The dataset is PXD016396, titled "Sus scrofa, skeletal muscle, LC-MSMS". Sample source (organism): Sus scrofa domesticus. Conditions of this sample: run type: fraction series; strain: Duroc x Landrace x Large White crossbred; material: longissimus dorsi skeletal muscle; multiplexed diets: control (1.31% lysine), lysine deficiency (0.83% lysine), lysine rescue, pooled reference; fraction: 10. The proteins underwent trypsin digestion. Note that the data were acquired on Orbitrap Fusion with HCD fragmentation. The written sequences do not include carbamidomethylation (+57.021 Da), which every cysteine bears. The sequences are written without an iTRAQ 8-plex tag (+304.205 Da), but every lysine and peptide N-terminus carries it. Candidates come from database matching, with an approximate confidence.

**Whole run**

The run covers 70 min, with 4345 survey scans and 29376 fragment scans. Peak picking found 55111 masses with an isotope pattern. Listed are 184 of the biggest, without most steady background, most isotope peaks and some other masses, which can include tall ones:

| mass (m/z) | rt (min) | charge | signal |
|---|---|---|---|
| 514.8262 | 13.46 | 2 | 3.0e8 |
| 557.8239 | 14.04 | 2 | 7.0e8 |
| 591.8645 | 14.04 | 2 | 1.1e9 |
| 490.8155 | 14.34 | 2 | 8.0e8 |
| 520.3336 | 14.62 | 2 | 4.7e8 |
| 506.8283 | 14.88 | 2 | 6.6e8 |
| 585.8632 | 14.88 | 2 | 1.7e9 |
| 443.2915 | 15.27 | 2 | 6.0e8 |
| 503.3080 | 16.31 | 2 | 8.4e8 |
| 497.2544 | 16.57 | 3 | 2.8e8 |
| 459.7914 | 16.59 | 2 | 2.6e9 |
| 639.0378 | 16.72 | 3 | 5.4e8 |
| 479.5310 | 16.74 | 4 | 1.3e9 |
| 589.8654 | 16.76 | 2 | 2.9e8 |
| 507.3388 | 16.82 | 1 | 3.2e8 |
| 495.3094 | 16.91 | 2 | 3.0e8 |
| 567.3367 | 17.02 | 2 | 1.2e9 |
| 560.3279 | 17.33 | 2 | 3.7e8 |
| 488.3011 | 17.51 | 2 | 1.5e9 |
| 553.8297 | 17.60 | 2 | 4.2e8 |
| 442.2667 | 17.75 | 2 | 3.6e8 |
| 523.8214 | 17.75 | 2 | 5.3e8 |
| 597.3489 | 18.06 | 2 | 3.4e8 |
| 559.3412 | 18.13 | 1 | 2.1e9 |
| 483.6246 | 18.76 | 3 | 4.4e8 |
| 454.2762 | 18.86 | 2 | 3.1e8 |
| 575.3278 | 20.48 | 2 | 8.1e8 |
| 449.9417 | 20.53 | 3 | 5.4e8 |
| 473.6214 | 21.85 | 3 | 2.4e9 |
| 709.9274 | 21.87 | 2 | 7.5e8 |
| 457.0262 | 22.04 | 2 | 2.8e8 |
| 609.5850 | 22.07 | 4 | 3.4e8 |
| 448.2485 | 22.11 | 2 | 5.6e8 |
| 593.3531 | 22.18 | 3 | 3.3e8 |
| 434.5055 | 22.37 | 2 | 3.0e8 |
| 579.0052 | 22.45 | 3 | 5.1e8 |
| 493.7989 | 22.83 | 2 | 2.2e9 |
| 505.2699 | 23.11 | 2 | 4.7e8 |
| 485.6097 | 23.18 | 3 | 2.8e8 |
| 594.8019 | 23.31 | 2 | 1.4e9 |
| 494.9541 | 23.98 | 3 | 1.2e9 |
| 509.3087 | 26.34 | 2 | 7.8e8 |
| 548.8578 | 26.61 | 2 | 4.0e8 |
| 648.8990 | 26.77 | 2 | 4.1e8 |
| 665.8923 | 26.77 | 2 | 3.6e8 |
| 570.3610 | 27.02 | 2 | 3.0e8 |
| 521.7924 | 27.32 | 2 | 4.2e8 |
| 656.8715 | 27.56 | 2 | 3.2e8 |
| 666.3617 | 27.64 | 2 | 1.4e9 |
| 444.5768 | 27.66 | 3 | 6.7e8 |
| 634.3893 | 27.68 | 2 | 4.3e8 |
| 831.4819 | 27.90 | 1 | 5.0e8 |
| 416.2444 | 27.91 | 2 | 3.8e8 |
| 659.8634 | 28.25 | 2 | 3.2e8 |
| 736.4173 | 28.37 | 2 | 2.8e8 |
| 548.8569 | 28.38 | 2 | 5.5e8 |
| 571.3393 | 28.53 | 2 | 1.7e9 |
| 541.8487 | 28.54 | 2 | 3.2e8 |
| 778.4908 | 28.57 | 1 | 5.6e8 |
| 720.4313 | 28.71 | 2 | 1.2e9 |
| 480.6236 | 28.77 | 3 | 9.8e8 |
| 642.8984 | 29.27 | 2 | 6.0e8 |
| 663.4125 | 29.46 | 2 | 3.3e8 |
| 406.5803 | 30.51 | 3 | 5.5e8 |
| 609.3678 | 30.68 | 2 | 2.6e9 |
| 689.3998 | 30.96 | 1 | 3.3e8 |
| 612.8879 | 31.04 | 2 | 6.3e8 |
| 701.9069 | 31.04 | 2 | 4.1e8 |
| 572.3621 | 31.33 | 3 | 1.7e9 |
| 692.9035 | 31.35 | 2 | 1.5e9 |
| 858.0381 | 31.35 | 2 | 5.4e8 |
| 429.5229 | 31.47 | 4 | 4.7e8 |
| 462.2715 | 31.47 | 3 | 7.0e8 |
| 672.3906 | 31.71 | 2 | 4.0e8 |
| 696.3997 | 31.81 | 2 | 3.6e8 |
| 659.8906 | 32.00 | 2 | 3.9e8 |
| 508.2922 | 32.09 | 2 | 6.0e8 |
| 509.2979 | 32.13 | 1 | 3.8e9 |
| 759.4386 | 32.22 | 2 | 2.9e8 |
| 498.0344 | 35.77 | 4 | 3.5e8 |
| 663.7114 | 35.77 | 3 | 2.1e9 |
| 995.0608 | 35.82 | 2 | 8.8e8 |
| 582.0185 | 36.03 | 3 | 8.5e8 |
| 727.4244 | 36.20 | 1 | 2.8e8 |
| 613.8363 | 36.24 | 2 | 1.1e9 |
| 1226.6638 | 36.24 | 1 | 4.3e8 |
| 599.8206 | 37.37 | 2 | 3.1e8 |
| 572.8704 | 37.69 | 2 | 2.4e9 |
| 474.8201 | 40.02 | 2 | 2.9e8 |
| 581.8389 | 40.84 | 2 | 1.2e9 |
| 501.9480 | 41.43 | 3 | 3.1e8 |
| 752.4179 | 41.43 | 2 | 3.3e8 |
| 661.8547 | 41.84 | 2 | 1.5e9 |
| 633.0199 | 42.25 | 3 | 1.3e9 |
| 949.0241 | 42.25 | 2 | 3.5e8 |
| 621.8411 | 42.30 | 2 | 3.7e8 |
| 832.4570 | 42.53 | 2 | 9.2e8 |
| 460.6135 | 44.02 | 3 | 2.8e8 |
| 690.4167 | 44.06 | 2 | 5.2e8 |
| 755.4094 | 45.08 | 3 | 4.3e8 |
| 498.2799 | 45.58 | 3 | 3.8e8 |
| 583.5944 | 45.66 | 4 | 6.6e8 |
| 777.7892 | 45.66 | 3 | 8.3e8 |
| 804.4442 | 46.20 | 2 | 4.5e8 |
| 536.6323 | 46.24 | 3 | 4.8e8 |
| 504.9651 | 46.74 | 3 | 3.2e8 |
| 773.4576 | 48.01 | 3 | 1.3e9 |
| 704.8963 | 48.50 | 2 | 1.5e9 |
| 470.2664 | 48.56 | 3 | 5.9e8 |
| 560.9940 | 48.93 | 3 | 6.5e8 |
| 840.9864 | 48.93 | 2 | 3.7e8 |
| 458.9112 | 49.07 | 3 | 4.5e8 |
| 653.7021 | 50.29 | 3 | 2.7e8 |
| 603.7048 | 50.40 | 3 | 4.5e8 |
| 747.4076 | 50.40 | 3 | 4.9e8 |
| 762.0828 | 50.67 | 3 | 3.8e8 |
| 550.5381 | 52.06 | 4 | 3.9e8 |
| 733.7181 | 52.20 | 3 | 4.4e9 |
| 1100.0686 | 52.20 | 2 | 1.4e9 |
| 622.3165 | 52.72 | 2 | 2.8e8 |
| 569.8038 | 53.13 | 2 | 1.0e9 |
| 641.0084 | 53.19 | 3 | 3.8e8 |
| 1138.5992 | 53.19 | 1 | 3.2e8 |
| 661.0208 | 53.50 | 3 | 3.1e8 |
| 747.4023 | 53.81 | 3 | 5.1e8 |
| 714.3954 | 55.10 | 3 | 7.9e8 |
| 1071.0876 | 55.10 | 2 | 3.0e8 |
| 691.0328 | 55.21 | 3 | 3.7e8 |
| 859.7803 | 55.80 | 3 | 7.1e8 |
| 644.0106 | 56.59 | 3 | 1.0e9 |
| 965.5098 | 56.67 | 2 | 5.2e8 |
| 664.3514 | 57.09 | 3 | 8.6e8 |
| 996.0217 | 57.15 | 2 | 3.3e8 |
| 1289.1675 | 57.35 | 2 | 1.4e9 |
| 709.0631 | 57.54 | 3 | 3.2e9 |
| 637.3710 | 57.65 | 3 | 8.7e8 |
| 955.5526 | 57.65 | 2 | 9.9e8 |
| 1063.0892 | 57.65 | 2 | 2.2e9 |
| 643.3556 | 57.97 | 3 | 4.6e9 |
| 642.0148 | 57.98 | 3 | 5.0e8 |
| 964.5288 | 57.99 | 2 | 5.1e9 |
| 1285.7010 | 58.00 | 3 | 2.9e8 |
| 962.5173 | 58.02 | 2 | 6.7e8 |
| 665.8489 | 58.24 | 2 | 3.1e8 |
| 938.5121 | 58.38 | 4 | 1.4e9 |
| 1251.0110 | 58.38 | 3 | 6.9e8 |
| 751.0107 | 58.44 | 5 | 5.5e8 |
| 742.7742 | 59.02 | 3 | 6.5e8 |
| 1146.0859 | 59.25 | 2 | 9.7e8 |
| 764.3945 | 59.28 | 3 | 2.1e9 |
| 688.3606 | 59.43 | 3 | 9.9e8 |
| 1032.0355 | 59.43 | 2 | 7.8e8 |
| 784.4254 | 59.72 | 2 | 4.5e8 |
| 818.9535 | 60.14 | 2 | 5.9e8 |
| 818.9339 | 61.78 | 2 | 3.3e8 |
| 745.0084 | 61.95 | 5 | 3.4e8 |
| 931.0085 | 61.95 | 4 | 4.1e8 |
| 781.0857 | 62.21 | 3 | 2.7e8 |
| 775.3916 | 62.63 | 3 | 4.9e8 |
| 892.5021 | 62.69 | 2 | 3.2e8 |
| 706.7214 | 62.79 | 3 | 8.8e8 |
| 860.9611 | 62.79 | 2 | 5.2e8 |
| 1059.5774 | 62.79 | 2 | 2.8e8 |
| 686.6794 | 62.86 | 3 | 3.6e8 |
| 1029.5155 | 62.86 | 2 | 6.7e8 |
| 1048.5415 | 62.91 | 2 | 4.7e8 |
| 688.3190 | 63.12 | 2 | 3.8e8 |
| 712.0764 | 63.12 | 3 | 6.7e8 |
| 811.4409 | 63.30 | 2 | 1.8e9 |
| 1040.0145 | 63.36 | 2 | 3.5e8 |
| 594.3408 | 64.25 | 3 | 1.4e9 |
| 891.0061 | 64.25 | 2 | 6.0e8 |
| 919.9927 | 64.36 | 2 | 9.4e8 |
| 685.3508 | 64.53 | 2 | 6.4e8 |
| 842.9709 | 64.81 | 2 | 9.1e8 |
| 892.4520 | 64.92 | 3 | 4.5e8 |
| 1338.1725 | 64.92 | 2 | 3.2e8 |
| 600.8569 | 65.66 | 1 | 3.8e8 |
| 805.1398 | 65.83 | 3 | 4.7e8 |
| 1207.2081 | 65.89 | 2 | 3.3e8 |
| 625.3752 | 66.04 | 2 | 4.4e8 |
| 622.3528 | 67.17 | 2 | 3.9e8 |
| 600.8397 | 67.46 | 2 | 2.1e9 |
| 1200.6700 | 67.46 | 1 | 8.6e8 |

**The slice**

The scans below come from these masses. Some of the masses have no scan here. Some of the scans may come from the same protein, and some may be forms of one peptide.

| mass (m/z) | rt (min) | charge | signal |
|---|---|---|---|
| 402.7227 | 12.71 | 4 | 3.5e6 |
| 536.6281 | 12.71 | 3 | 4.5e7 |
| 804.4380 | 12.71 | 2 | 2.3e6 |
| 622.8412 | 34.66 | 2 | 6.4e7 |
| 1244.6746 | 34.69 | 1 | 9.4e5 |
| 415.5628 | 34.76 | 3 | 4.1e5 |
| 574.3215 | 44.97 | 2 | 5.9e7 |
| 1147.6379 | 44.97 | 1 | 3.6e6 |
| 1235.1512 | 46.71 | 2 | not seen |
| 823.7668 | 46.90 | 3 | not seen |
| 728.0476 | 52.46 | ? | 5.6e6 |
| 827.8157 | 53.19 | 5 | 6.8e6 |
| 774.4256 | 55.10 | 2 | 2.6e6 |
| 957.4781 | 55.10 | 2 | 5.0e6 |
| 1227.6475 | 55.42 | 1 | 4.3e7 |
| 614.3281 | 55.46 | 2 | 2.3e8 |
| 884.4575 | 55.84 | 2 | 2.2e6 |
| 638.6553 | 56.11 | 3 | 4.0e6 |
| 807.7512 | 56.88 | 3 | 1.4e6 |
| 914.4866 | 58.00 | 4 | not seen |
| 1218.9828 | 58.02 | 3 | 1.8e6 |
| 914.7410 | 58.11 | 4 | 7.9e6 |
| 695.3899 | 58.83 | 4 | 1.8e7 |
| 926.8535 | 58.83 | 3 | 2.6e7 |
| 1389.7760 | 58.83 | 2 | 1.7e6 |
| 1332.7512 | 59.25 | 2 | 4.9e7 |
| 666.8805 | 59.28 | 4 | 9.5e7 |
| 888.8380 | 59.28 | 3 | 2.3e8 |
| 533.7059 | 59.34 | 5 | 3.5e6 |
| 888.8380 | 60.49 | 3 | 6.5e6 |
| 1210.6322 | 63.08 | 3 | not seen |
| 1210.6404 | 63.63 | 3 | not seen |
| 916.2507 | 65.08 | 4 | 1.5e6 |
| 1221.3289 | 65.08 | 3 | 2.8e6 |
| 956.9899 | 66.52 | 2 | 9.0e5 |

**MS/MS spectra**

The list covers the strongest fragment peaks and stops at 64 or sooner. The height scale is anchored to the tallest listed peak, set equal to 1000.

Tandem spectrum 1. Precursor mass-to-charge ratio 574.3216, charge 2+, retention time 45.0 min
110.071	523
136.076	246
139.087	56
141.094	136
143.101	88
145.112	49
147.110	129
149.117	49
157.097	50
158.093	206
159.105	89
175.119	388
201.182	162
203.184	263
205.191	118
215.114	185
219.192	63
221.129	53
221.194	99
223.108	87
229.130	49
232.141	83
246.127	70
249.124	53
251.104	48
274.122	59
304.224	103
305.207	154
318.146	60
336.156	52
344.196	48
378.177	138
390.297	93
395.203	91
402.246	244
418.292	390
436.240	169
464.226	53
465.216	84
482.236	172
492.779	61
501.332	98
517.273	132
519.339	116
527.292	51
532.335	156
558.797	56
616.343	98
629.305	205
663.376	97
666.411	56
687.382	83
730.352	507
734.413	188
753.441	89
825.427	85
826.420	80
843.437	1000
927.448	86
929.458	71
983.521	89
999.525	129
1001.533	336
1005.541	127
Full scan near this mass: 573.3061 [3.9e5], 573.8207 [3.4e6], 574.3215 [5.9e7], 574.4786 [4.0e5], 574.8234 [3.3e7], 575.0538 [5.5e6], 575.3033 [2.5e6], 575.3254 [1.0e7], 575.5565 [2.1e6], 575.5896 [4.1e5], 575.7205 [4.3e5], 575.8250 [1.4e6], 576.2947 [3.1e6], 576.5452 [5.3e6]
Peak identities:
ion	m/z
imm Y	136.076
y1-NH3	158.093
y1	175.119
y2-NH3	215.114
y2	232.141
int TFS-H2O	318.146
int TFS	336.156
y3-NH3	378.177
a1	390.297
y3	395.203
b1	418.292
y4-H2O	464.226
y4	482.236
b2-H2O	501.332
b2	519.339
y5	629.305
b3	666.411
y6	730.352
b4	753.441
Best candidate: LTFSYGR
Estimated confidence: 0.99
Source protein: Fructose-bisphosphate aldolase (ALDOA, A0A8D1HN75)

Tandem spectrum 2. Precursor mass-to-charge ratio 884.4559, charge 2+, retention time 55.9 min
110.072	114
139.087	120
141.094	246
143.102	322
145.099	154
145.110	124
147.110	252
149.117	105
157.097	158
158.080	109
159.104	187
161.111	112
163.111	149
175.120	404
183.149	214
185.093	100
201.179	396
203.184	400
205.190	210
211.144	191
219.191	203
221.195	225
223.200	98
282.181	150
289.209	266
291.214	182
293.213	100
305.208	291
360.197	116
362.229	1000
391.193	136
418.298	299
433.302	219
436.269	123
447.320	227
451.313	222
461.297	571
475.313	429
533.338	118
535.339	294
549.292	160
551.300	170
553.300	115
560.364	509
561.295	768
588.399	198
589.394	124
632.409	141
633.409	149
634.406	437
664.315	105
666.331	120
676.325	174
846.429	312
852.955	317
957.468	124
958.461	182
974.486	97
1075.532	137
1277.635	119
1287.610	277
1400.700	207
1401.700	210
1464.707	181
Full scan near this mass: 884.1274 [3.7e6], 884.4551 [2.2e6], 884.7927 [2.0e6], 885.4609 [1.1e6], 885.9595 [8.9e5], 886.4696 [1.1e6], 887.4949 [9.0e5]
Peak identities:
ion	m/z
y1	175.120
b1	362.229
y3	391.193
y5	561.295
y6	676.325
y8	846.429
y9-NH3	957.468
y9	974.486
y10	1075.532
y12	1277.635
Best candidate: GETTTQGLDGLSER
Estimated confidence: 0.99
Source protein: Fructose-bisphosphate aldolase (ALDOA, A0A8D1HN75)

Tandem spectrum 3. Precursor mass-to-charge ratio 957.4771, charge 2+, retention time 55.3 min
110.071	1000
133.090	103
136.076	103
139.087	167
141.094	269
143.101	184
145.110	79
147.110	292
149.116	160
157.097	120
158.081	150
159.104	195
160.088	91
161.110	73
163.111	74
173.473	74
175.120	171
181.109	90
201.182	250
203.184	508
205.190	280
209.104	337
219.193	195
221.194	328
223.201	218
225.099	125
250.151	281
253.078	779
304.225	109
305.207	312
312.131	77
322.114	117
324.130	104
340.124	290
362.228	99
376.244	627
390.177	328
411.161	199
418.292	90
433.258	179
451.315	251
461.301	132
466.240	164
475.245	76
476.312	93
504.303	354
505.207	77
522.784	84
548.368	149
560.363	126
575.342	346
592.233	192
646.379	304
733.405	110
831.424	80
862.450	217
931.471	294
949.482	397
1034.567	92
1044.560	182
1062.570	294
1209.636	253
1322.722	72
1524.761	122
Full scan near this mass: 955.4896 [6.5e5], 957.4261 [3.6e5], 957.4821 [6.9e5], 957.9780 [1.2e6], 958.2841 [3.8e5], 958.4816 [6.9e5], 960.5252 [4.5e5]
Peak identities:
ion	m/z
imm H	110.071
imm Y	136.076
int SN(deam)H-H2O	322.114
int N(deam)HA	324.130
int SN(deam)H	340.124
b1	376.244
y3	390.177
int SN(deam)HA	411.161
a3	476.312
b3	504.303
y4	505.207
b4	575.342
y5	592.233
b5	646.379
b6	733.405
b14^2+	831.424
b7	862.450
b8-H2O	931.471
b8	949.482
a9	1034.567
b9-H2O	1044.560
b9	1062.570
b10	1209.636
b11	1322.722
b13	1524.761
Best candidate: AGAAASESLFISN(deam)HAY
Estimated confidence: 0.99
Source protein: Fructose-bisphosphate aldolase (ALDOA, A0A8D1HN75)

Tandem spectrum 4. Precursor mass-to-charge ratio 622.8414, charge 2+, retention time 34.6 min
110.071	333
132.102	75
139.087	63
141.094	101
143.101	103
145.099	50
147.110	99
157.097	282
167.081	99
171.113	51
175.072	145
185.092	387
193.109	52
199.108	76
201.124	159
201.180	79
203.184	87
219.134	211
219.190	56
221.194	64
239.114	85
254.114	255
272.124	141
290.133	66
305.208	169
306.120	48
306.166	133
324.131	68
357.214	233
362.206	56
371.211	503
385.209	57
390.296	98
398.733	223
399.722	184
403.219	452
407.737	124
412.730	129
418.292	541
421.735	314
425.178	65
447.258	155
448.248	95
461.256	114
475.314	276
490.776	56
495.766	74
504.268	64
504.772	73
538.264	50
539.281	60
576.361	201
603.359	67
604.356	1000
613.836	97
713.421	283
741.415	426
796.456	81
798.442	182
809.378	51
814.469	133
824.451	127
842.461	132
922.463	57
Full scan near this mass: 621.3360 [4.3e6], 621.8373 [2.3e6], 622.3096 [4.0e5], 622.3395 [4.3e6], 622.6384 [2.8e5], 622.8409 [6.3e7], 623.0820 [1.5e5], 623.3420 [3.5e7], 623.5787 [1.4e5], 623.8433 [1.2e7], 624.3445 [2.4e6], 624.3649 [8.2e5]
Peak identities:
ion	m/z
imm H	110.071
y1	132.102
int PS-CO	157.097
int PS-H2O	167.081
int TP-CO	171.113
int SS	175.072
int PS	185.092
int TP	199.108
y2-H2O	201.124
y2	219.134
int HT	239.114
int PSS-H2O	254.114
int PSS	272.124
int GEH-H2O	306.120
y3	306.166
int GEH	324.131
b4-H2O^2+	362.206
b4^2+	371.211
y4-H2O	385.209
a1	390.296
y4	403.219
b5-H2O^2+	412.730
b1	418.292
b5^2+	421.735
int GEHT	425.178
b6-H2O^2+	461.256
b2	475.314
y5	504.268
b7-H2O^2+	504.772
a3	576.361
b3	604.356
parent-H2O^2+	613.836
a4	713.421
b4	741.415
y8-H2O	809.378
a5	814.469
b5-H2O	824.451
b5	842.461
Best candidate: IGEHTPSSL
Estimated confidence: 0.99
Source protein: Fructose-bisphosphate aldolase (ALDOA, A0A8D1HN75)

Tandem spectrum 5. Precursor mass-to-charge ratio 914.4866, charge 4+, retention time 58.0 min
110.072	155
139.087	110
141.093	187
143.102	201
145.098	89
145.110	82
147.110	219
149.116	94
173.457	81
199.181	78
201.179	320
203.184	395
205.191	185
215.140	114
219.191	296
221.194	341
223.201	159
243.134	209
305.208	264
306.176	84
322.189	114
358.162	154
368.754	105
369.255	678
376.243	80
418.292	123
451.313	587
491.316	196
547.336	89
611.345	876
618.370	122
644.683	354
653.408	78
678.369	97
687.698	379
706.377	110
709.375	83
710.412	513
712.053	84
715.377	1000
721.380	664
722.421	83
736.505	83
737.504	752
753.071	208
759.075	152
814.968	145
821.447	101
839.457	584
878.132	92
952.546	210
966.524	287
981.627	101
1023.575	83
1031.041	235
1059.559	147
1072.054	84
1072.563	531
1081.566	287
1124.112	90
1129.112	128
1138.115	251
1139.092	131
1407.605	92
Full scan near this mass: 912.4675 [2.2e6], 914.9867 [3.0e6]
Peak identities:
ion	m/z
imm H	110.072
int TL	215.140
int LE	243.134
y2^2+	306.176
int LED	358.162
b1^2+	369.255
y1	451.313
b3^2+	491.316
y2	611.345
b12^3+	644.683
b6^2+	653.408
b13^3+	687.698
y3	710.412
b14^3+	721.380
b1	737.504
b15^3+	759.075
b9^2+	814.968
y4-H2O	821.447
y4	839.457
b18^3+	878.132
y5	952.546
b12^2+	966.524
b3	981.627
y6	1023.575
b13^2+	1031.041
b14-H2O^2+	1072.563
b14^2+	1081.566
b15-H2O^2+	1129.112
b15^2+	1138.115
Best candidate: KPFPINHGETSDETLLEDAIEVCK
Estimated confidence: 0.99
Source protein: ubiquitinyl hydrolase 1 (A0A8D0MX29)

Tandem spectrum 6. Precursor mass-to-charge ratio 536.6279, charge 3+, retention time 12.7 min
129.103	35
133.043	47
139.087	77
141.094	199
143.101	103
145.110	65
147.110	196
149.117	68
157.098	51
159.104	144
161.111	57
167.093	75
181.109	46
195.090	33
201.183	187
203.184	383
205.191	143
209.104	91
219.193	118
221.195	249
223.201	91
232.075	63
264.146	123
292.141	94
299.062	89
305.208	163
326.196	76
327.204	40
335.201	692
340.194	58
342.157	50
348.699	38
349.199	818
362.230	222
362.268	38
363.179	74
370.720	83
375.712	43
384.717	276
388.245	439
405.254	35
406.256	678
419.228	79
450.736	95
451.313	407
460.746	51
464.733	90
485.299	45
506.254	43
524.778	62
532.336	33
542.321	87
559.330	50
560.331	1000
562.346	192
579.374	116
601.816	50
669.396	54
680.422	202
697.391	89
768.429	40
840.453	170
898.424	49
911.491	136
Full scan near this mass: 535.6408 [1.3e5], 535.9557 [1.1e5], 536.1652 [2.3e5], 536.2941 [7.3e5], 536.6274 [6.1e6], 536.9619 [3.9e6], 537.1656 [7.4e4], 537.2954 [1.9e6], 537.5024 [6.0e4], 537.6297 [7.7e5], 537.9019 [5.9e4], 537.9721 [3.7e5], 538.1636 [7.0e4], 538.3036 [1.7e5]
Peak identities:
ion	m/z
imm C(cam)	133.043
int HA-CO	181.109
int HA	209.104
int AC	232.075
int PGH	292.141
b4-H2O^2+	340.194
b4^2+	349.199
int PGHA	363.179
b5-H2O^2+	375.712
b5^2+	384.717
b1	406.256
y1	451.313
b6^2+	464.733
b2-H2O	485.299
b7-H2O^2+	506.254
y6^2+	524.778
a3	532.336
b3-H2O	542.321
b3	560.331
y2-NH3	562.346
y2	579.374
y8^2+	601.816
a4	669.396
y3	680.422
b4	697.391
b5	768.429
y4	840.453
y5	911.491
Best candidate: TPGHACTQK
Estimated confidence: 0.99
Source protein: Fructose-bisphosphate aldolase (ALDOA, A0A8D1HN75)

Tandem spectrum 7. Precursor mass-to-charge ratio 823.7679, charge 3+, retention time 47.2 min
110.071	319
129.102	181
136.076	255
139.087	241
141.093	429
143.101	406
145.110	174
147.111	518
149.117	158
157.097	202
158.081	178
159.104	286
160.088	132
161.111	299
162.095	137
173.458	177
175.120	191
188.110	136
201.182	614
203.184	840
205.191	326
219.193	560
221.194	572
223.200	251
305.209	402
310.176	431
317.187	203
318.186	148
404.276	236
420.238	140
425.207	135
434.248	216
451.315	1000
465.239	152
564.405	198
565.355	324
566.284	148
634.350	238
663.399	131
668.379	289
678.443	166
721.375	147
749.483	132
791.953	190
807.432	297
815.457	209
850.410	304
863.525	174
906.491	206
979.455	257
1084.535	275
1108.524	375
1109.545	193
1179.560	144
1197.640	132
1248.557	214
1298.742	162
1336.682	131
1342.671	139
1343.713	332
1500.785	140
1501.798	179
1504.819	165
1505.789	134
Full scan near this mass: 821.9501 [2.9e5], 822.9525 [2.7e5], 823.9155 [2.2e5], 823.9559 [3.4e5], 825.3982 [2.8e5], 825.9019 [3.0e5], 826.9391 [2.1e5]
Peak identities:
ion	m/z
y1	451.315
y2	565.355
b4	634.350
y3	678.443
b5	721.375
y4	749.483
b6	850.410
y5	863.525
b7	979.455
b8	1108.524
b9	1179.560
b10-H2O	1248.557
Best candidate: SGGQSEEEASINLNAINK
Estimated confidence: 0.99
Source protein: Fructose-bisphosphate aldolase (ALDOA, A0A8D1HN75)

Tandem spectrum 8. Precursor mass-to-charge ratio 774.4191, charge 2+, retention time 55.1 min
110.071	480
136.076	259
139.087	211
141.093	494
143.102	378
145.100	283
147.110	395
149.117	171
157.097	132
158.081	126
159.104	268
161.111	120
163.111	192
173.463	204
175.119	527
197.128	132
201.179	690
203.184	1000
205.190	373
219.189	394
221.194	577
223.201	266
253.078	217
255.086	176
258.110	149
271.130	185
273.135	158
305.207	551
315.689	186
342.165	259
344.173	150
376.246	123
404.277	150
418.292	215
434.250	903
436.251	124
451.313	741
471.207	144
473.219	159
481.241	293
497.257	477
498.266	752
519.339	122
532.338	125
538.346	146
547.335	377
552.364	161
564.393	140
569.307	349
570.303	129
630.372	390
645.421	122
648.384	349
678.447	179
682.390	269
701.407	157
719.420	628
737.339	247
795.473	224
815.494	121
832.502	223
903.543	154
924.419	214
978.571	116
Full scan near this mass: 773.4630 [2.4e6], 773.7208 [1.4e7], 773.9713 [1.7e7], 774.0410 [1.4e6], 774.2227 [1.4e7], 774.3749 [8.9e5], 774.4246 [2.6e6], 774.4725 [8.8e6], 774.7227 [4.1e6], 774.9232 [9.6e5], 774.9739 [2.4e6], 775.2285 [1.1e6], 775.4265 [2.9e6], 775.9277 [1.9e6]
Peak identities: no ion series assigned
Best candidate: unknown

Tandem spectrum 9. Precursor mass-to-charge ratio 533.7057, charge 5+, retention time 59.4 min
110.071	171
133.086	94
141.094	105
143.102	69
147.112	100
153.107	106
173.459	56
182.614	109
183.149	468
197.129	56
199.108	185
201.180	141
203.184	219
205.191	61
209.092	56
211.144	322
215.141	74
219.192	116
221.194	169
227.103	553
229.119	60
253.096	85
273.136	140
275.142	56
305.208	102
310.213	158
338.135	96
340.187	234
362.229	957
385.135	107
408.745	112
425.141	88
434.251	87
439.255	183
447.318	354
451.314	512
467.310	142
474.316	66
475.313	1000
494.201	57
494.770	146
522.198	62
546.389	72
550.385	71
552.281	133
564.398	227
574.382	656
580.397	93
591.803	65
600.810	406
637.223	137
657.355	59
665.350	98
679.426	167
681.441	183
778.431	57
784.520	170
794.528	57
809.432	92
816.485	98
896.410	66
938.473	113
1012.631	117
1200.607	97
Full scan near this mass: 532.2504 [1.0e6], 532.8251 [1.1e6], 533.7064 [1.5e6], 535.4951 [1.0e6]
Peak identities:
ion	m/z
imm H	110.071
int PI-CO	183.149
int VP	197.129
int EP-CO	199.108
int EP-H2O	209.092
int PI	211.144
int EP	227.103
tag ion	305.208
int IVP	310.213
int PEI	340.187
b1	362.229
int PDGD	385.135
y4^2+	408.745
int DGDH	425.141
int PIVE	439.255
a2	447.318
y1	451.314
b2	475.313
y6^2+	494.770
a3	546.389
y7^2+	552.281
y2	564.398
b3	574.382
y8-H2O^2+	591.803
y8^2+	600.810
y9^2+	657.355
y15^3+	665.350
y3	679.426
b5	784.520
y4	816.485
b7	1012.631
y8	1200.607
Best candidate: GIVPIVEPEILPDGDHDLK
Estimated confidence: 0.99
Source protein: Fructose-bisphosphate aldolase (ALDOA, A0A8D1HN75)

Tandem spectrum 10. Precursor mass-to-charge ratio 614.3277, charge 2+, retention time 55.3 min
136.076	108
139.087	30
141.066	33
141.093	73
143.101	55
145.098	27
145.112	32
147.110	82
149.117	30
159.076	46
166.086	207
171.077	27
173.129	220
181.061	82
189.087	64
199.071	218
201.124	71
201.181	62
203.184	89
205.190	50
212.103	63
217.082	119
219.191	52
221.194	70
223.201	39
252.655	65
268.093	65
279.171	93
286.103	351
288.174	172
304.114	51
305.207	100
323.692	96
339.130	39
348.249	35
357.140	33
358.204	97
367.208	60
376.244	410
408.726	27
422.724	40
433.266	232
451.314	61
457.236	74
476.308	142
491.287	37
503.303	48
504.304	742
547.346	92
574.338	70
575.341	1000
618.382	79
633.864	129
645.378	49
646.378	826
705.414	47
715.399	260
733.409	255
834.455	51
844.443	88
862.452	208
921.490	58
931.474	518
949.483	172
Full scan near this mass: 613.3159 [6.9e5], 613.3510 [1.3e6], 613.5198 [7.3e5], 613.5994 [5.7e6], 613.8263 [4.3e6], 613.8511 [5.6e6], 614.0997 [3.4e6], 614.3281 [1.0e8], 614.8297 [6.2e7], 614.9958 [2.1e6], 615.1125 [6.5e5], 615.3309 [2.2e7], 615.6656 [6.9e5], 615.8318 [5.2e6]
Relative to scan 3, this peptide measures about 686.30 Da lighter. Shared peaks include scan 3's b1, b3, b4, b5, b6, b7 and b8.
Peak identities:
ion	m/z
int AS-H2O	141.066
int AS	159.076
y1	166.086
int SL-CO	173.129
int SE-CO	189.087
int SE-H2O	199.071
int SL	201.124
int SE	217.082
y2	279.171
int SES-H2O	286.103
int SES	304.114
a1	348.249
b1	376.244
b2	433.266
a3	476.308
b3	504.304
a4	547.346
b4	575.341
a5	618.382
b5	646.378
a6	705.414
b6-H2O	715.399
b6	733.409
a7	834.455
b7-H2O	844.443
b7	862.452
a8	921.490
b8-H2O	931.474
b8	949.483
Best candidate: AGAAASESLF
Estimated confidence: 0.99
Source protein: Fructose-bisphosphate aldolase (ALDOA, A0A8D1HN75)

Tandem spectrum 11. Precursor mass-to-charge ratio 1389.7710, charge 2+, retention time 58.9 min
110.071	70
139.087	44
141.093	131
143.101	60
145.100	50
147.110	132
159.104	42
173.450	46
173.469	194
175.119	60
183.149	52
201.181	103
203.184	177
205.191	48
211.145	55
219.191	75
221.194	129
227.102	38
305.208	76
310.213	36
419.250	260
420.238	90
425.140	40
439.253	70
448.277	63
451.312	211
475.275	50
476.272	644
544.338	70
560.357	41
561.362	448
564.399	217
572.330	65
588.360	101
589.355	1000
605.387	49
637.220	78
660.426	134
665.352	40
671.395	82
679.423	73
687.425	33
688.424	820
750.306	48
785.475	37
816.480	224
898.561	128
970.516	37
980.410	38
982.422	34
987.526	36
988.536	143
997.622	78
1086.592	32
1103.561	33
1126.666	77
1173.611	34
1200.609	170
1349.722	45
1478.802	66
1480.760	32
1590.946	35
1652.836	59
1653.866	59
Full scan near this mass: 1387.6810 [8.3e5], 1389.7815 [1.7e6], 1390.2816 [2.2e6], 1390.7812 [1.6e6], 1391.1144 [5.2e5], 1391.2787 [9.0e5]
Against scan 9, the neutral mass is about 114.04 Da heavier. The peaks in common include scan 9's y1, y2, y3, y4 and y8. Moved by the same mass: scan 9's b1 to 476.272 (b2 here), b2 to 589.355 (b3 here), b3 to 688.424 (b4 here), b5 to 898.561 (b6 here), b7 to 1126.666 (b8 here).
Peak identities:
ion	m/z
imm H	110.071
int EP	227.102
tag ion	305.208
b1	419.250
int DGDH	425.140
int PIVE	439.253
a2	448.277
y1	451.312
b2	476.272
a3	561.362
y2	564.399
b3-NH3	572.330
b3	589.355
int PDGDHD	637.220
a4	660.426
b4-NH3	671.395
y3	679.423
b4	688.424
b5	785.475
y4	816.480
b6	898.561
y6-H2O	970.516
y6	988.536
b7	997.622
y17-H2O^2+	1086.592
y7	1103.561
b8	1126.666
y8	1200.609
y12	1652.836
Best candidate: NGIVPIVEPEILPDGDHDLK
Estimated confidence: 0.99
Source protein: Fructose-bisphosphate aldolase (ALDOA, A0A8D1HN75)

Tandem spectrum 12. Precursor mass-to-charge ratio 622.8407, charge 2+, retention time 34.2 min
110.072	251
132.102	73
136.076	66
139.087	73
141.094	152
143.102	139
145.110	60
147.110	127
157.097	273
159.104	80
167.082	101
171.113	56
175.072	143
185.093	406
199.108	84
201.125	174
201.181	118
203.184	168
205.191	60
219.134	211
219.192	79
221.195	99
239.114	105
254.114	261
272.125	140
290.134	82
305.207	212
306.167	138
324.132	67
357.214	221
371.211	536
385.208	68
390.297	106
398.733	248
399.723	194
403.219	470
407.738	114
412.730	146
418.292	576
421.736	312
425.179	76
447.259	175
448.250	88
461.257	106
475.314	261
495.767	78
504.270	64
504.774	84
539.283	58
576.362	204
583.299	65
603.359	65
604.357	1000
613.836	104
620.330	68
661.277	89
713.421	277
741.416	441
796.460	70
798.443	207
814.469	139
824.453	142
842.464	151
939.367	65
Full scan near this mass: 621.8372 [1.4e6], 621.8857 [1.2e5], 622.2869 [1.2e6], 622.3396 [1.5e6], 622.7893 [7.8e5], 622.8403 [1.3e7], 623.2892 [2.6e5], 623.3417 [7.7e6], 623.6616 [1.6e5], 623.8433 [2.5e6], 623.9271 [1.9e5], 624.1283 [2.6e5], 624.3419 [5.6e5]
Same precursor as scan 4 and at about the same time. The peaks in common include scan 4's b4^2+, b5, b5^2+, y1, y2, y3, y4 and y5.
Peak identities:
ion	m/z
imm H	110.072
y1	132.102
int PS-CO	157.097
int PS-H2O	167.082
int TP-CO	171.113
int SS	175.072
int PS	185.093
int TP	199.108
y2-H2O	201.125
y2	219.134
int HT	239.114
int PSS-H2O	254.114
int PSS	272.125
y3	306.167
b4^2+	371.211
y4-H2O	385.208
a1	390.297
y4	403.219
b5-H2O^2+	412.730
b1	418.292
b5^2+	421.736
int GEHT	425.179
b6-H2O^2+	461.257
b2	475.314
y5	504.270
b7-H2O^2+	504.774
a3	576.362
b3	604.357
parent-H2O^2+	613.836
a4	713.421
b4	741.416
a5	814.469
b5-H2O	824.453
b5	842.464
Best candidate: IGEHTPSSL
Estimated confidence: 0.99
Source protein: Fructose-bisphosphate aldolase (ALDOA, A0A8D1HN75)

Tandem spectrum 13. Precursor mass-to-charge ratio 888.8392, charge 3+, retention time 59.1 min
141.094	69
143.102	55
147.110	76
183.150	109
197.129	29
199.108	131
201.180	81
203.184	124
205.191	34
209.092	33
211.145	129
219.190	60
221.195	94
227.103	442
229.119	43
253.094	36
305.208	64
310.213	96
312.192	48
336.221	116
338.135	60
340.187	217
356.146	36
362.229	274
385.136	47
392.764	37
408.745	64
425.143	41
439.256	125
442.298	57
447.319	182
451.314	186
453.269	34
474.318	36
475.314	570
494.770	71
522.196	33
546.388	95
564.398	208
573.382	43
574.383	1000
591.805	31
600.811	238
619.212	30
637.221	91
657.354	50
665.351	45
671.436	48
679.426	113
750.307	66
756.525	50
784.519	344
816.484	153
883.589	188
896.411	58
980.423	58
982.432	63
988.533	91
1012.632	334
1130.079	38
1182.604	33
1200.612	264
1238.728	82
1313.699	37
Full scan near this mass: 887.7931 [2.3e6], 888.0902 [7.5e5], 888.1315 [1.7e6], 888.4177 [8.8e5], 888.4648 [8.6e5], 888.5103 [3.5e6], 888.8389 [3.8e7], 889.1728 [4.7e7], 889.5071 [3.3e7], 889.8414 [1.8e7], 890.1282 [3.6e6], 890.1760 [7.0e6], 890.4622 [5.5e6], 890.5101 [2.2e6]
Same neutral mass as scan 9, in a different charge state and at about the same time. Shared peaks include that scan's y2, y3, y4, y4^2+, y6^2+, y8, y8^2+ and y9^2+.
Peak identities:
ion	m/z
int PI-CO	183.150
int VP	197.129
int EP-CO	199.108
int EP-H2O	209.092
int PI	211.145
int EP	227.103
int VE	229.119
int DH	253.094
int IVP	310.213
int EPE-H2O	338.135
int PEI	340.187
int EPE	356.146
b1	362.229
int PDGD	385.136
y4^2+	408.745
int DGDH	425.143
int PIVE	439.256
a2	447.319
y1	451.314
int PEIL	453.269
b2	475.314
y6^2+	494.770
int PDGDH	522.196
a3	546.388
y2	564.398
b3	574.383
y8-H2O^2+	591.805
y8^2+	600.811
int PDGDHD	637.221
y9^2+	657.354
int PIVEPE	665.351
b4	671.436
y3	679.426
a5	756.525
b5	784.519
y4	816.484
b6	883.589
y6	988.533
b7	1012.632
y8-H2O	1182.604
y8	1200.612
b9	1238.728
y9	1313.699
Best candidate: GIVPIVEPEILPDGDHDLK
Estimated confidence: 0.99
Source protein: Fructose-bisphosphate aldolase (ALDOA, A0A8D1HN75)

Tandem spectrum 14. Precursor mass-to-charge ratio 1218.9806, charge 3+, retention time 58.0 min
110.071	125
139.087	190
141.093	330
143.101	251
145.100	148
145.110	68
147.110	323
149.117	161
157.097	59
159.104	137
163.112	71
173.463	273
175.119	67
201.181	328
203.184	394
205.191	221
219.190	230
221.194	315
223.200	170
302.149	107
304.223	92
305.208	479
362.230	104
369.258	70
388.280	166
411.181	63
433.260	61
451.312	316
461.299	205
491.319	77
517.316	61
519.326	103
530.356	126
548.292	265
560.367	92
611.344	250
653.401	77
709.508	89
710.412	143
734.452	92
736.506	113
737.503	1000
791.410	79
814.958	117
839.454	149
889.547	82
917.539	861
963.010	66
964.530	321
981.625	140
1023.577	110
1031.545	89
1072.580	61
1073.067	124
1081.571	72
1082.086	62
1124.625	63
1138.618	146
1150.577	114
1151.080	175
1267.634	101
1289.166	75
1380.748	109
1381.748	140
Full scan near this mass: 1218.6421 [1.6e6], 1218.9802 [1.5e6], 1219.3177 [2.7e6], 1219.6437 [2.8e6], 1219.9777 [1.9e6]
Same neutral mass as scan 5, in a different charge state and at about the same time. The peaks in common include scan 5's b6^2+, b9^2+, b14^2+, y1, y2, y3, y4 and y6.
Peak identities:
ion	m/z
imm H	110.071
b1^2+	369.258
y1	451.312
b3^2+	491.319
y2	611.344
b6^2+	653.401
a1	709.508
y3	710.412
b1	737.503
b9^2+	814.958
y4	839.454
b3	981.625
y6	1023.577
b14-H2O^2+	1072.580
b14-NH3^2+	1073.067
b14^2+	1081.571
y7	1138.618
y8	1267.634
y9	1380.748
y9 isotope	1381.748
Best candidate: KPFPINHGETSDETLLEDAIEVCK
Estimated confidence: 0.99
Source protein: ubiquitinyl hydrolase 1 (A0A8D0MX29)

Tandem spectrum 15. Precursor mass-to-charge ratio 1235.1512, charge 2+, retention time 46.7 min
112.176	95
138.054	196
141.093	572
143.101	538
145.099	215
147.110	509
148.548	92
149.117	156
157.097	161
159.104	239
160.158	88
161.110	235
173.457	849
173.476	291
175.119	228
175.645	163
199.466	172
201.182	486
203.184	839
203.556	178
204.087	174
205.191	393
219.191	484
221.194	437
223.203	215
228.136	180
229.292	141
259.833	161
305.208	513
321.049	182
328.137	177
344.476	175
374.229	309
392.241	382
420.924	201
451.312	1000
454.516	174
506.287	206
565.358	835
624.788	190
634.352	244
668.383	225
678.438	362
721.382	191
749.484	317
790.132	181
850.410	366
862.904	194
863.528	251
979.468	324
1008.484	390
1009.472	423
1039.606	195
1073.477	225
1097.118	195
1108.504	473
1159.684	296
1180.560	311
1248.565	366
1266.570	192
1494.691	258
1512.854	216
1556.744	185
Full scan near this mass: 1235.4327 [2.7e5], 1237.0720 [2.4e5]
Same neutral mass as scan 7, in a different charge state and at about the same time. Recurring here: scan 7's b6, b7, b8, y1, y2, y3, y4 and y5.
Peak identities:
ion	m/z
b1	392.241
y1	451.312
b3	506.287
y2	565.358
b4	634.352
y3	678.438
b5	721.382
y4	749.484
b6	850.410
y5	863.528
b7	979.468
b8	1108.504
b10-H2O	1248.565
b10	1266.570
Best candidate: SGGQSEEEASINLNAINK
Estimated confidence: 0.99
Source protein: Fructose-bisphosphate aldolase (ALDOA, A0A8D1HN75)

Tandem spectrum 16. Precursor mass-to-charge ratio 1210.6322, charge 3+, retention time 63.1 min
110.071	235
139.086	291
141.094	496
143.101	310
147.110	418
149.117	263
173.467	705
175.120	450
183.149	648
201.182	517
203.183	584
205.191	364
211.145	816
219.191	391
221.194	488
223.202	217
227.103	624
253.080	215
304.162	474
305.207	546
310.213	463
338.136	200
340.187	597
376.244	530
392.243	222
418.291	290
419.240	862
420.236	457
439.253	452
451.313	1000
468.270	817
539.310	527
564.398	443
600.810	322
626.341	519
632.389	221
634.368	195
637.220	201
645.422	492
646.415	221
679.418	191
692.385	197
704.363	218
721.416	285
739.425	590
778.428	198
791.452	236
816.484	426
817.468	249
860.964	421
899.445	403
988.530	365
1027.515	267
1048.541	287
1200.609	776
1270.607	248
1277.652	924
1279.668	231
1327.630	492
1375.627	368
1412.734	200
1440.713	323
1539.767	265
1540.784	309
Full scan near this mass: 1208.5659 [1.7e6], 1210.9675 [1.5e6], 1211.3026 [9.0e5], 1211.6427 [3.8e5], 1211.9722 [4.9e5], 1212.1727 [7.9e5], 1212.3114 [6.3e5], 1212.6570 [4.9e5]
Compared with scan 11, the neutral mass is about 851.35 Da heavier. The peaks in common include that scan's y1, y2, y3, y4, y6 and y8. Shifted by that mass: scan 11's b1 to 1270.607 (b8 here), b2 to 1327.630 (b9 here), b3 to 1440.713 (b10 here), b4 to 1539.767 (b11 here).
Peak identities:
ion	m/z
imm H	110.071
int IVP	310.213
int PEI	340.187
int PIVE	439.253
y1	451.313
b1	468.270
b2	539.310
y2	564.398
y8^2+	600.810
b3	626.341
int PDGDHD	637.220
y3	679.418
b4-H2O	721.416
b4	739.425
y4	816.484
b5	899.445
y6	988.530
b6	1027.515
y8	1200.609
b8	1270.607
b9	1327.630
b10	1440.713
b11	1539.767
Best candidate: YASICQQN(deam)GIVPIVEPEILPDGDHDLK
Estimated confidence: 0.98
Source protein: Fructose-bisphosphate aldolase (ALDOA, A0A8D1HN75)

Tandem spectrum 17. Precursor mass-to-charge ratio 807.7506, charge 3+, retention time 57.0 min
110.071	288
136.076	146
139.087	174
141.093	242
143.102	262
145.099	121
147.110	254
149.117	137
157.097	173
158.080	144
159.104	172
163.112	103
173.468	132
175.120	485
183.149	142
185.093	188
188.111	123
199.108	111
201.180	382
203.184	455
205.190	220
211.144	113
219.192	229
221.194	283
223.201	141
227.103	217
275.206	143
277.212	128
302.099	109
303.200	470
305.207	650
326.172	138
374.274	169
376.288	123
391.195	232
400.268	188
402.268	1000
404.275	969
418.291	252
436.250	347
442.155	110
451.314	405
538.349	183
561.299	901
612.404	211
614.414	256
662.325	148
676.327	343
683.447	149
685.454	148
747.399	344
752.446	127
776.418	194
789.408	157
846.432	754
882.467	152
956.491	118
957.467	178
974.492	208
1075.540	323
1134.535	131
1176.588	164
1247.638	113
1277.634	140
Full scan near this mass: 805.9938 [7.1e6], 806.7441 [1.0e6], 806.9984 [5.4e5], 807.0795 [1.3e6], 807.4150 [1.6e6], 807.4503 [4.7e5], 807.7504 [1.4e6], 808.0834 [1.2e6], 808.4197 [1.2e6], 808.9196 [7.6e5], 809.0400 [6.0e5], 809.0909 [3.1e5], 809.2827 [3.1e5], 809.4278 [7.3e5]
Compared with scan 2, this peptide measures about 653.33 Da heavier. Recurring here: scan 2's y1, y3, y5, y6, y8, y9, y10 and y12.
Peak identities:
ion	m/z
y1	175.120
int DGE	302.099
a1	376.288
y3	391.195
y5	561.299
b3	614.414
y6	676.327
b4	685.454
y7	789.408
y8	846.432
y9-NH3	957.467
y9	974.492
y10	1075.540
y11	1176.588
y12	1277.634
Best candidate: VPLAGTDGETTTQGLDGLSER
Estimated confidence: 0.99
Source protein: Fructose-bisphosphate aldolase (ALDOA, A0A8D1HN75) (or a close relative)

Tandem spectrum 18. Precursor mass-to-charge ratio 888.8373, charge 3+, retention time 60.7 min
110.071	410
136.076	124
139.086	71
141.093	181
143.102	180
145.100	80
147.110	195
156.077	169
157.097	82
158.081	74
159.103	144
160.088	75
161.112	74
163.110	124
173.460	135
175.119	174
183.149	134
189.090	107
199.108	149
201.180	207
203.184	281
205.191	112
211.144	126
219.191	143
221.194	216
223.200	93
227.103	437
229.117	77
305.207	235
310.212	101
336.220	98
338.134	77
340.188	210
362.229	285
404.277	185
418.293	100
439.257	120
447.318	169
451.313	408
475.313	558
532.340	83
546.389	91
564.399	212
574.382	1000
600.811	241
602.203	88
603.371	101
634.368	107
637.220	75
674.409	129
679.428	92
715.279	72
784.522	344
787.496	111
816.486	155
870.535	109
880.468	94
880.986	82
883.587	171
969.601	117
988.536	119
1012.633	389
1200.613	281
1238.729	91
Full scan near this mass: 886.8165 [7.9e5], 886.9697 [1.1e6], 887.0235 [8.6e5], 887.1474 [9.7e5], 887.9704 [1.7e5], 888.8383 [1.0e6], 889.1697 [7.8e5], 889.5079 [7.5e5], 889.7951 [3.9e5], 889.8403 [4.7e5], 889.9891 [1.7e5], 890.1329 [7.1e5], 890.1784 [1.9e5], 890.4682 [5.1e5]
Same neutral mass as scan 9, in a different charge state. The peaks in common include scan 9's b5, b7, y1, y2, y3, y4, y8 and y8^2+.
Peak identities:
ion	m/z
imm H	110.071
int PI-CO	183.149
int EP-CO	199.108
int PI	211.144
int EP	227.103
int VE	229.117
int IVP	310.212
int PEI	340.188
b1	362.229
int PIVE	439.257
a2	447.318
y1	451.313
b2	475.313
a3	546.389
y2	564.399
b3	574.382
y8^2+	600.811
int PDGDHD	637.220
y3	679.428
b5	784.522
y4	816.486
b6	883.587
y6	988.536
b7	1012.633
y8	1200.613
b9	1238.729
Best candidate: GIVPIVEPEILPDGDHDLK
Estimated confidence: 0.99
Source protein: Fructose-bisphosphate aldolase (ALDOA, A0A8D1HN75)

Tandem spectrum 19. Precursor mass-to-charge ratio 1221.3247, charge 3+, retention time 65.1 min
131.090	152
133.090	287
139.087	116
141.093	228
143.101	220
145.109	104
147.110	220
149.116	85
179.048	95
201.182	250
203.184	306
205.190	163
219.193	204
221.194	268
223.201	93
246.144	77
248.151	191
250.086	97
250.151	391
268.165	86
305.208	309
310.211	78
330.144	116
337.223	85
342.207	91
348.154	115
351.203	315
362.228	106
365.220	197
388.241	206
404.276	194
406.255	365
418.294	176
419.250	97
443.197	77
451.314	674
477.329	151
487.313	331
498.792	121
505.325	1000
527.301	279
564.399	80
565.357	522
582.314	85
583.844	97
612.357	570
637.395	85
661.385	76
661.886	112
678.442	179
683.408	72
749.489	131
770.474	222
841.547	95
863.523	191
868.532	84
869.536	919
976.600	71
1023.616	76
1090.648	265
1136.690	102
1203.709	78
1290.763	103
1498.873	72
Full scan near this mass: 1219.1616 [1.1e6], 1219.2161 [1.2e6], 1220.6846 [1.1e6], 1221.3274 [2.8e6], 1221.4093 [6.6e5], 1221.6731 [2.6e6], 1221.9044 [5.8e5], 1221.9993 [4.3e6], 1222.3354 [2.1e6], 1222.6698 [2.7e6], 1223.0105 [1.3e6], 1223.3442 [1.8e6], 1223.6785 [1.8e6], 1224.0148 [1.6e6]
Compared with scan 15, this peptide measures about 1192.66 Da heavier. Shared peaks include that scan's y1, y2, y3, y4 and y5.
Peak identities:
ion	m/z
int PAV	268.165
int VPPA	365.220
b1	406.255
y1	451.314
a2	477.329
b2-H2O	487.313
b2	505.325
y2	565.357
y3	678.442
y4	749.489
b5	770.474
a6	841.547
y5	863.523
b6	869.536
y6	976.600
b8	1023.616
y7	1090.648
b9	1136.690
y9	1290.763
Best candidate: TVPPAVPGITFLSGGQSEEEASINLNAINK
Estimated confidence: 0.90
Source protein: Fructose-bisphosphate aldolase (ALDOA, A0A8D1HN75)

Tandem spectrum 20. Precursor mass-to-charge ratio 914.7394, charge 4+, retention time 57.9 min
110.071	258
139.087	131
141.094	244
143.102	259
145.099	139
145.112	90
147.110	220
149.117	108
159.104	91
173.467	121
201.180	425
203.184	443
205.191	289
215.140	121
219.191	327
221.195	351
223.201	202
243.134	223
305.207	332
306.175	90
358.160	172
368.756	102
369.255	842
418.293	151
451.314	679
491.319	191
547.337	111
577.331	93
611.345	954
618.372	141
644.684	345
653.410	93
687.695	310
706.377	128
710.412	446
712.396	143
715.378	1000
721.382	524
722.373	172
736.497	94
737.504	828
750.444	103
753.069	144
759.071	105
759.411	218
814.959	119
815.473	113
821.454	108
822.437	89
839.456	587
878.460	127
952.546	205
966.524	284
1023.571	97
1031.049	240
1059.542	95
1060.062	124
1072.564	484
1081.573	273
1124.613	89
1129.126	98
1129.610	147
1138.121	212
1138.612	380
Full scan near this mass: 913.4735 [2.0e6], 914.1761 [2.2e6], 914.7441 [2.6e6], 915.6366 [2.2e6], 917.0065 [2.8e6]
Peak identities:
ion	m/z
imm H	110.071
int TL	215.140
int LE	243.134
y2^2+	306.175
int LED	358.160
b1^2+	369.255
y1	451.314
b3^2+	491.319
b10^3+	577.331
y2	611.345
b12^3+	644.684
b6^2+	653.410
b13^3+	687.695
y3	710.412
b14^3+	721.382
b1	737.504
b8^2+	750.444
b15^3+	759.071
b15^3+ isotope	759.411
b9^2+	814.959
y4-H2O	821.454
y4-NH3	822.437
y4	839.456
y5	952.546
b12^2+	966.524
y6	1023.571
b13^2+	1031.049
b14-H2O^2+	1072.564
b14^2+	1081.573
b15-H2O^2+	1129.126
b15-NH3^2+	1129.610
b15^2+	1138.121
y7	1138.612
Best candidate: KPFPINHGETSDETLLEDAIEVCK selected as M+1
Estimated confidence: 0.99
Source protein: ubiquitinyl hydrolase 1 (A0A8D0MX29)

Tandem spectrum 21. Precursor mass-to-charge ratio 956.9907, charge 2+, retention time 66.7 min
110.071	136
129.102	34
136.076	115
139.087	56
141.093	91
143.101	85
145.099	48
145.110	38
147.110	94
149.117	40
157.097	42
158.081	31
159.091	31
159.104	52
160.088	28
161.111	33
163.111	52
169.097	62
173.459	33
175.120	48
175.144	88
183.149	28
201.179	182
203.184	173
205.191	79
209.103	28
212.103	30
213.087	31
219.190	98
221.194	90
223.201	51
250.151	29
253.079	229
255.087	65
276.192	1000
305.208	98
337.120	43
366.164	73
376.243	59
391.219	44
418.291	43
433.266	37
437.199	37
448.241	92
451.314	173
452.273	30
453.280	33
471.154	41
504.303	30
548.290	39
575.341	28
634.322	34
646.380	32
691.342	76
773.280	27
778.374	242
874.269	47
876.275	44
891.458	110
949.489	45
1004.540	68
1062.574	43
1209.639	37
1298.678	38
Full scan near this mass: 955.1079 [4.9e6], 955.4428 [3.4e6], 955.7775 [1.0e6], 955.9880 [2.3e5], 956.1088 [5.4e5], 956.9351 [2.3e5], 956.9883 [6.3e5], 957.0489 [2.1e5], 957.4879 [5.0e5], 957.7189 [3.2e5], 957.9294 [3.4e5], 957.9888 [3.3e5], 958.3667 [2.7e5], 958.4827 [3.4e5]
Against scan 3, the neutral mass is about 0.97 Da lighter. Shared peaks include that scan's b1, b3, b4, b5, b8, b9 and b10.
Peak identities:
ion	m/z
imm H	110.071
imm Y	136.076
b1	376.243
b2	433.266
b3	504.303
b4	575.341
b5	646.380
b8	949.489
b9	1062.574
b10	1209.639
Best candidate: AGAAASESLFISNHAY
Estimated confidence: 0.90
Source protein: Fructose-bisphosphate aldolase (ALDOA, A0A8D1HN75)

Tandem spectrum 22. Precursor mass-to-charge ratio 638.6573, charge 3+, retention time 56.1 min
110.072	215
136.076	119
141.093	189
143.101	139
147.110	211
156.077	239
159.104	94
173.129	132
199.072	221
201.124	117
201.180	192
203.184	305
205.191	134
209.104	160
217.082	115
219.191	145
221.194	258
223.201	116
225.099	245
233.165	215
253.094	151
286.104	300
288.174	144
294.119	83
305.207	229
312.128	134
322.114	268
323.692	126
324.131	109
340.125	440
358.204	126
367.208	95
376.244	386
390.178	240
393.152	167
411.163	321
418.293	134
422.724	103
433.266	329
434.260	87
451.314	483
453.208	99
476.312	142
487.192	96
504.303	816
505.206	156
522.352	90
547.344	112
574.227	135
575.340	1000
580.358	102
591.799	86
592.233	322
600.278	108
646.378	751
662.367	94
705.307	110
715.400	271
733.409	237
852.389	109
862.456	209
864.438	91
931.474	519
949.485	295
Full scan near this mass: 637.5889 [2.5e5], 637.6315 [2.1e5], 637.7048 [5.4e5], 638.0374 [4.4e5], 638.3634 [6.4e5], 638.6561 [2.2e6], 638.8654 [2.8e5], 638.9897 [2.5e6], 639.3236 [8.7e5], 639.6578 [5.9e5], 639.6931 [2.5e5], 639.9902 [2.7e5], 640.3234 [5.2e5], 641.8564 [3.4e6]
Same neutral mass as scan 3, in a different charge state. Shared peaks include that scan's b4, b5, b6, b7, b8, y3, y4 and y5.
Peak identities:
ion	m/z
imm H	110.072
imm Y	136.076
int SL-CO	173.129
int SE-H2O	199.072
int SL	201.124
int HA	209.104
int SE	217.082
int SN(deam)H-H2O	322.114
int N(deam)HA	324.131
int SN(deam)H	340.125
b1	376.244
y3	390.178
int SN(deam)HA	411.163
b2	433.266
int ISN(deam)H	453.208
a3	476.312
y4-H2O	487.192
b3	504.303
y4	505.206
a4	547.344
y5-H2O	574.227
b4	575.340
y5	592.233
b5	646.378
y6	705.307
b6-H2O	715.400
b6	733.409
y7	852.389
b7	862.456
b8-H2O	931.474
b8	949.485
Best candidate: AGAAASESLFISN(deam)HAY
Estimated confidence: 0.98
Source protein: Fructose-bisphosphate aldolase (ALDOA, A0A8D1HN75)

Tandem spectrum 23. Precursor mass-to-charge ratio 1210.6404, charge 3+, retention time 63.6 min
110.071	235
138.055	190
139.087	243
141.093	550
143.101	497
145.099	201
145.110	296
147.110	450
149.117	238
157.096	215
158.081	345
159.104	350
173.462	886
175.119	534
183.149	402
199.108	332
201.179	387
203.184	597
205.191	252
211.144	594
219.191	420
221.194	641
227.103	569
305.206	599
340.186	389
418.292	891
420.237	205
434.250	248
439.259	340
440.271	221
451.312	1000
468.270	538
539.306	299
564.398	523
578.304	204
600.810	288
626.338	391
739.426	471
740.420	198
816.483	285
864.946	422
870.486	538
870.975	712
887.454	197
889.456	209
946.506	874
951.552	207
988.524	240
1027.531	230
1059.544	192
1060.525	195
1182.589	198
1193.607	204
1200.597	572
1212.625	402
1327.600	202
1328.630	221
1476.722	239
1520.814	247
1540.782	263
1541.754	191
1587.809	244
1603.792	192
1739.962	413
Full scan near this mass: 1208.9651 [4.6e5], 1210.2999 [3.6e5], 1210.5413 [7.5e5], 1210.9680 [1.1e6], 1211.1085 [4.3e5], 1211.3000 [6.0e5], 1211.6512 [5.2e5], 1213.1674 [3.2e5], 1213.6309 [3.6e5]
The same precursor as scan 16. Shared peaks include scan 16's b4, b6, y1, y2, y4, y6, y8 and y8^2+.
Peak identities:
ion	m/z
imm H	110.071
a1	440.271
y1	451.312
b1	468.270
b2	539.306
y2	564.398
y8^2+	600.810
b3	626.338
b4	739.426
y4	816.483
y6	988.524
b6	1027.531
y8-H2O	1182.589
y8	1200.597
b9	1327.600
Best candidate: YASICQQN(deam)GIVPIVEPEILPDGDHDLK
Estimated confidence: 0.75
Close rivals: YASICQQNGIVPIVEPEILPDGDHDLK selected as M+1 0.10
Source protein: Fructose-bisphosphate aldolase (ALDOA, A0A8D1HN75)

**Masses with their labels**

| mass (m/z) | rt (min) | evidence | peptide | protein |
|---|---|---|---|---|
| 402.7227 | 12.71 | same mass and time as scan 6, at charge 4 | TPGHACTQK | ALDOA |
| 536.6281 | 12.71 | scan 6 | TPGHACTQK | ALDOA |
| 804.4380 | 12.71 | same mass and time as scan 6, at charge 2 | TPGHACTQK | ALDOA |
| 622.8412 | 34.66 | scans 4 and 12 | IGEHTPSSL | ALDOA |
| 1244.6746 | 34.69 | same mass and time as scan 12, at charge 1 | IGEHTPSSL | ALDOA |
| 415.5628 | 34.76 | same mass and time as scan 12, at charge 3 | IGEHTPSSL | ALDOA |
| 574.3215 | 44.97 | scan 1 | LTFSYGR | ALDOA |
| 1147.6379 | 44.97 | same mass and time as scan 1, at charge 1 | LTFSYGR | ALDOA |
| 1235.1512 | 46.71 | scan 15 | SGGQSEEEASINLNAINK | ALDOA |
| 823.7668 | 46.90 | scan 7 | SGGQSEEEASINLNAINK | ALDOA |
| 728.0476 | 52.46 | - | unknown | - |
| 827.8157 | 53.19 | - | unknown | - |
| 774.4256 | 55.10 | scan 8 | unknown | - |
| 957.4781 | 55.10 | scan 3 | AGAAASESLFISN(deam)HAY | ALDOA |
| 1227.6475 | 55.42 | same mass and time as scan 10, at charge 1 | AGAAASESLF | ALDOA |
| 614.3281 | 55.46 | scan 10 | AGAAASESLF | ALDOA |
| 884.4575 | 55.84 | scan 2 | GETTTQGLDGLSER | ALDOA |
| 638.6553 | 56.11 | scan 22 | AGAAASESLFISN(deam)HAY | ALDOA |
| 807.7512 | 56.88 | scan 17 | VPLAGTDGETTTQGLDGLSER | ALDOA (or a close relative) |
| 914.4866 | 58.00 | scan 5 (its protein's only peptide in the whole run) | KPFPINHGETSDETLLEDAIEVCK | ubiquitinyl hydrolase 1 (A0A8D0MX29) (rests on one peptide) |
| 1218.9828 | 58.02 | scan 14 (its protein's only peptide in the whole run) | KPFPINHGETSDETLLEDAIEVCK | ubiquitinyl hydrolase 1 (A0A8D0MX29) (rests on one peptide) |
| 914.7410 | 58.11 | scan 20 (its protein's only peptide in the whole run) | KPFPINHGETSDETLLEDAIEVCK selected as M+1 | ubiquitinyl hydrolase 1 (A0A8D0MX29) (rests on one peptide) |
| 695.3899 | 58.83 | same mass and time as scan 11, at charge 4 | NGIVPIVEPEILPDGDHDLK | ALDOA |
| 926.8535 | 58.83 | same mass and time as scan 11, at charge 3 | NGIVPIVEPEILPDGDHDLK | ALDOA |
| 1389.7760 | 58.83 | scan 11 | NGIVPIVEPEILPDGDHDLK | ALDOA |
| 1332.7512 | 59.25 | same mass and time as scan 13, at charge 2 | GIVPIVEPEILPDGDHDLK | ALDOA |
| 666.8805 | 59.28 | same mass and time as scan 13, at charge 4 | GIVPIVEPEILPDGDHDLK | ALDOA |
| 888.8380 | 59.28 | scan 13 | GIVPIVEPEILPDGDHDLK | ALDOA |
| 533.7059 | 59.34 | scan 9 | GIVPIVEPEILPDGDHDLK | ALDOA |
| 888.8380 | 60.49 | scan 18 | GIVPIVEPEILPDGDHDLK | ALDOA |
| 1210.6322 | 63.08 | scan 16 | YASICQQN(deam)GIVPIVEPEILPDGDHDLK | ALDOA |
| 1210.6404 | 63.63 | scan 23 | YASICQQN(deam)GIVPIVEPEILPDGDHDLK (modification uncertain) | ALDOA |
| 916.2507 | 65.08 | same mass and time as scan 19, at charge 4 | TVPPAVPGITFLSGGQSEEEASINLNAINK | ALDOA |
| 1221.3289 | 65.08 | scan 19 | TVPPAVPGITFLSGGQSEEEASINLNAINK | ALDOA |
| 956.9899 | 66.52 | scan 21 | AGAAASESLFISNHAY | ALDOA |

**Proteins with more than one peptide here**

- Scans 1, 2, 3, 4, 6, 7, 9, 10, 11, 12, 13, 15, 16, 17, 18, 19, 21, 22 and 23: 12 peptides of Fructose-bisphosphate aldolase (ALDOA, A0A8D1HN75). These scans cover residues 286-306, 326-334, 346-372, 407-415, 432-461, 470-476 and 521-536 of its 536 residues. 1 of the peptides could also come from a close relative.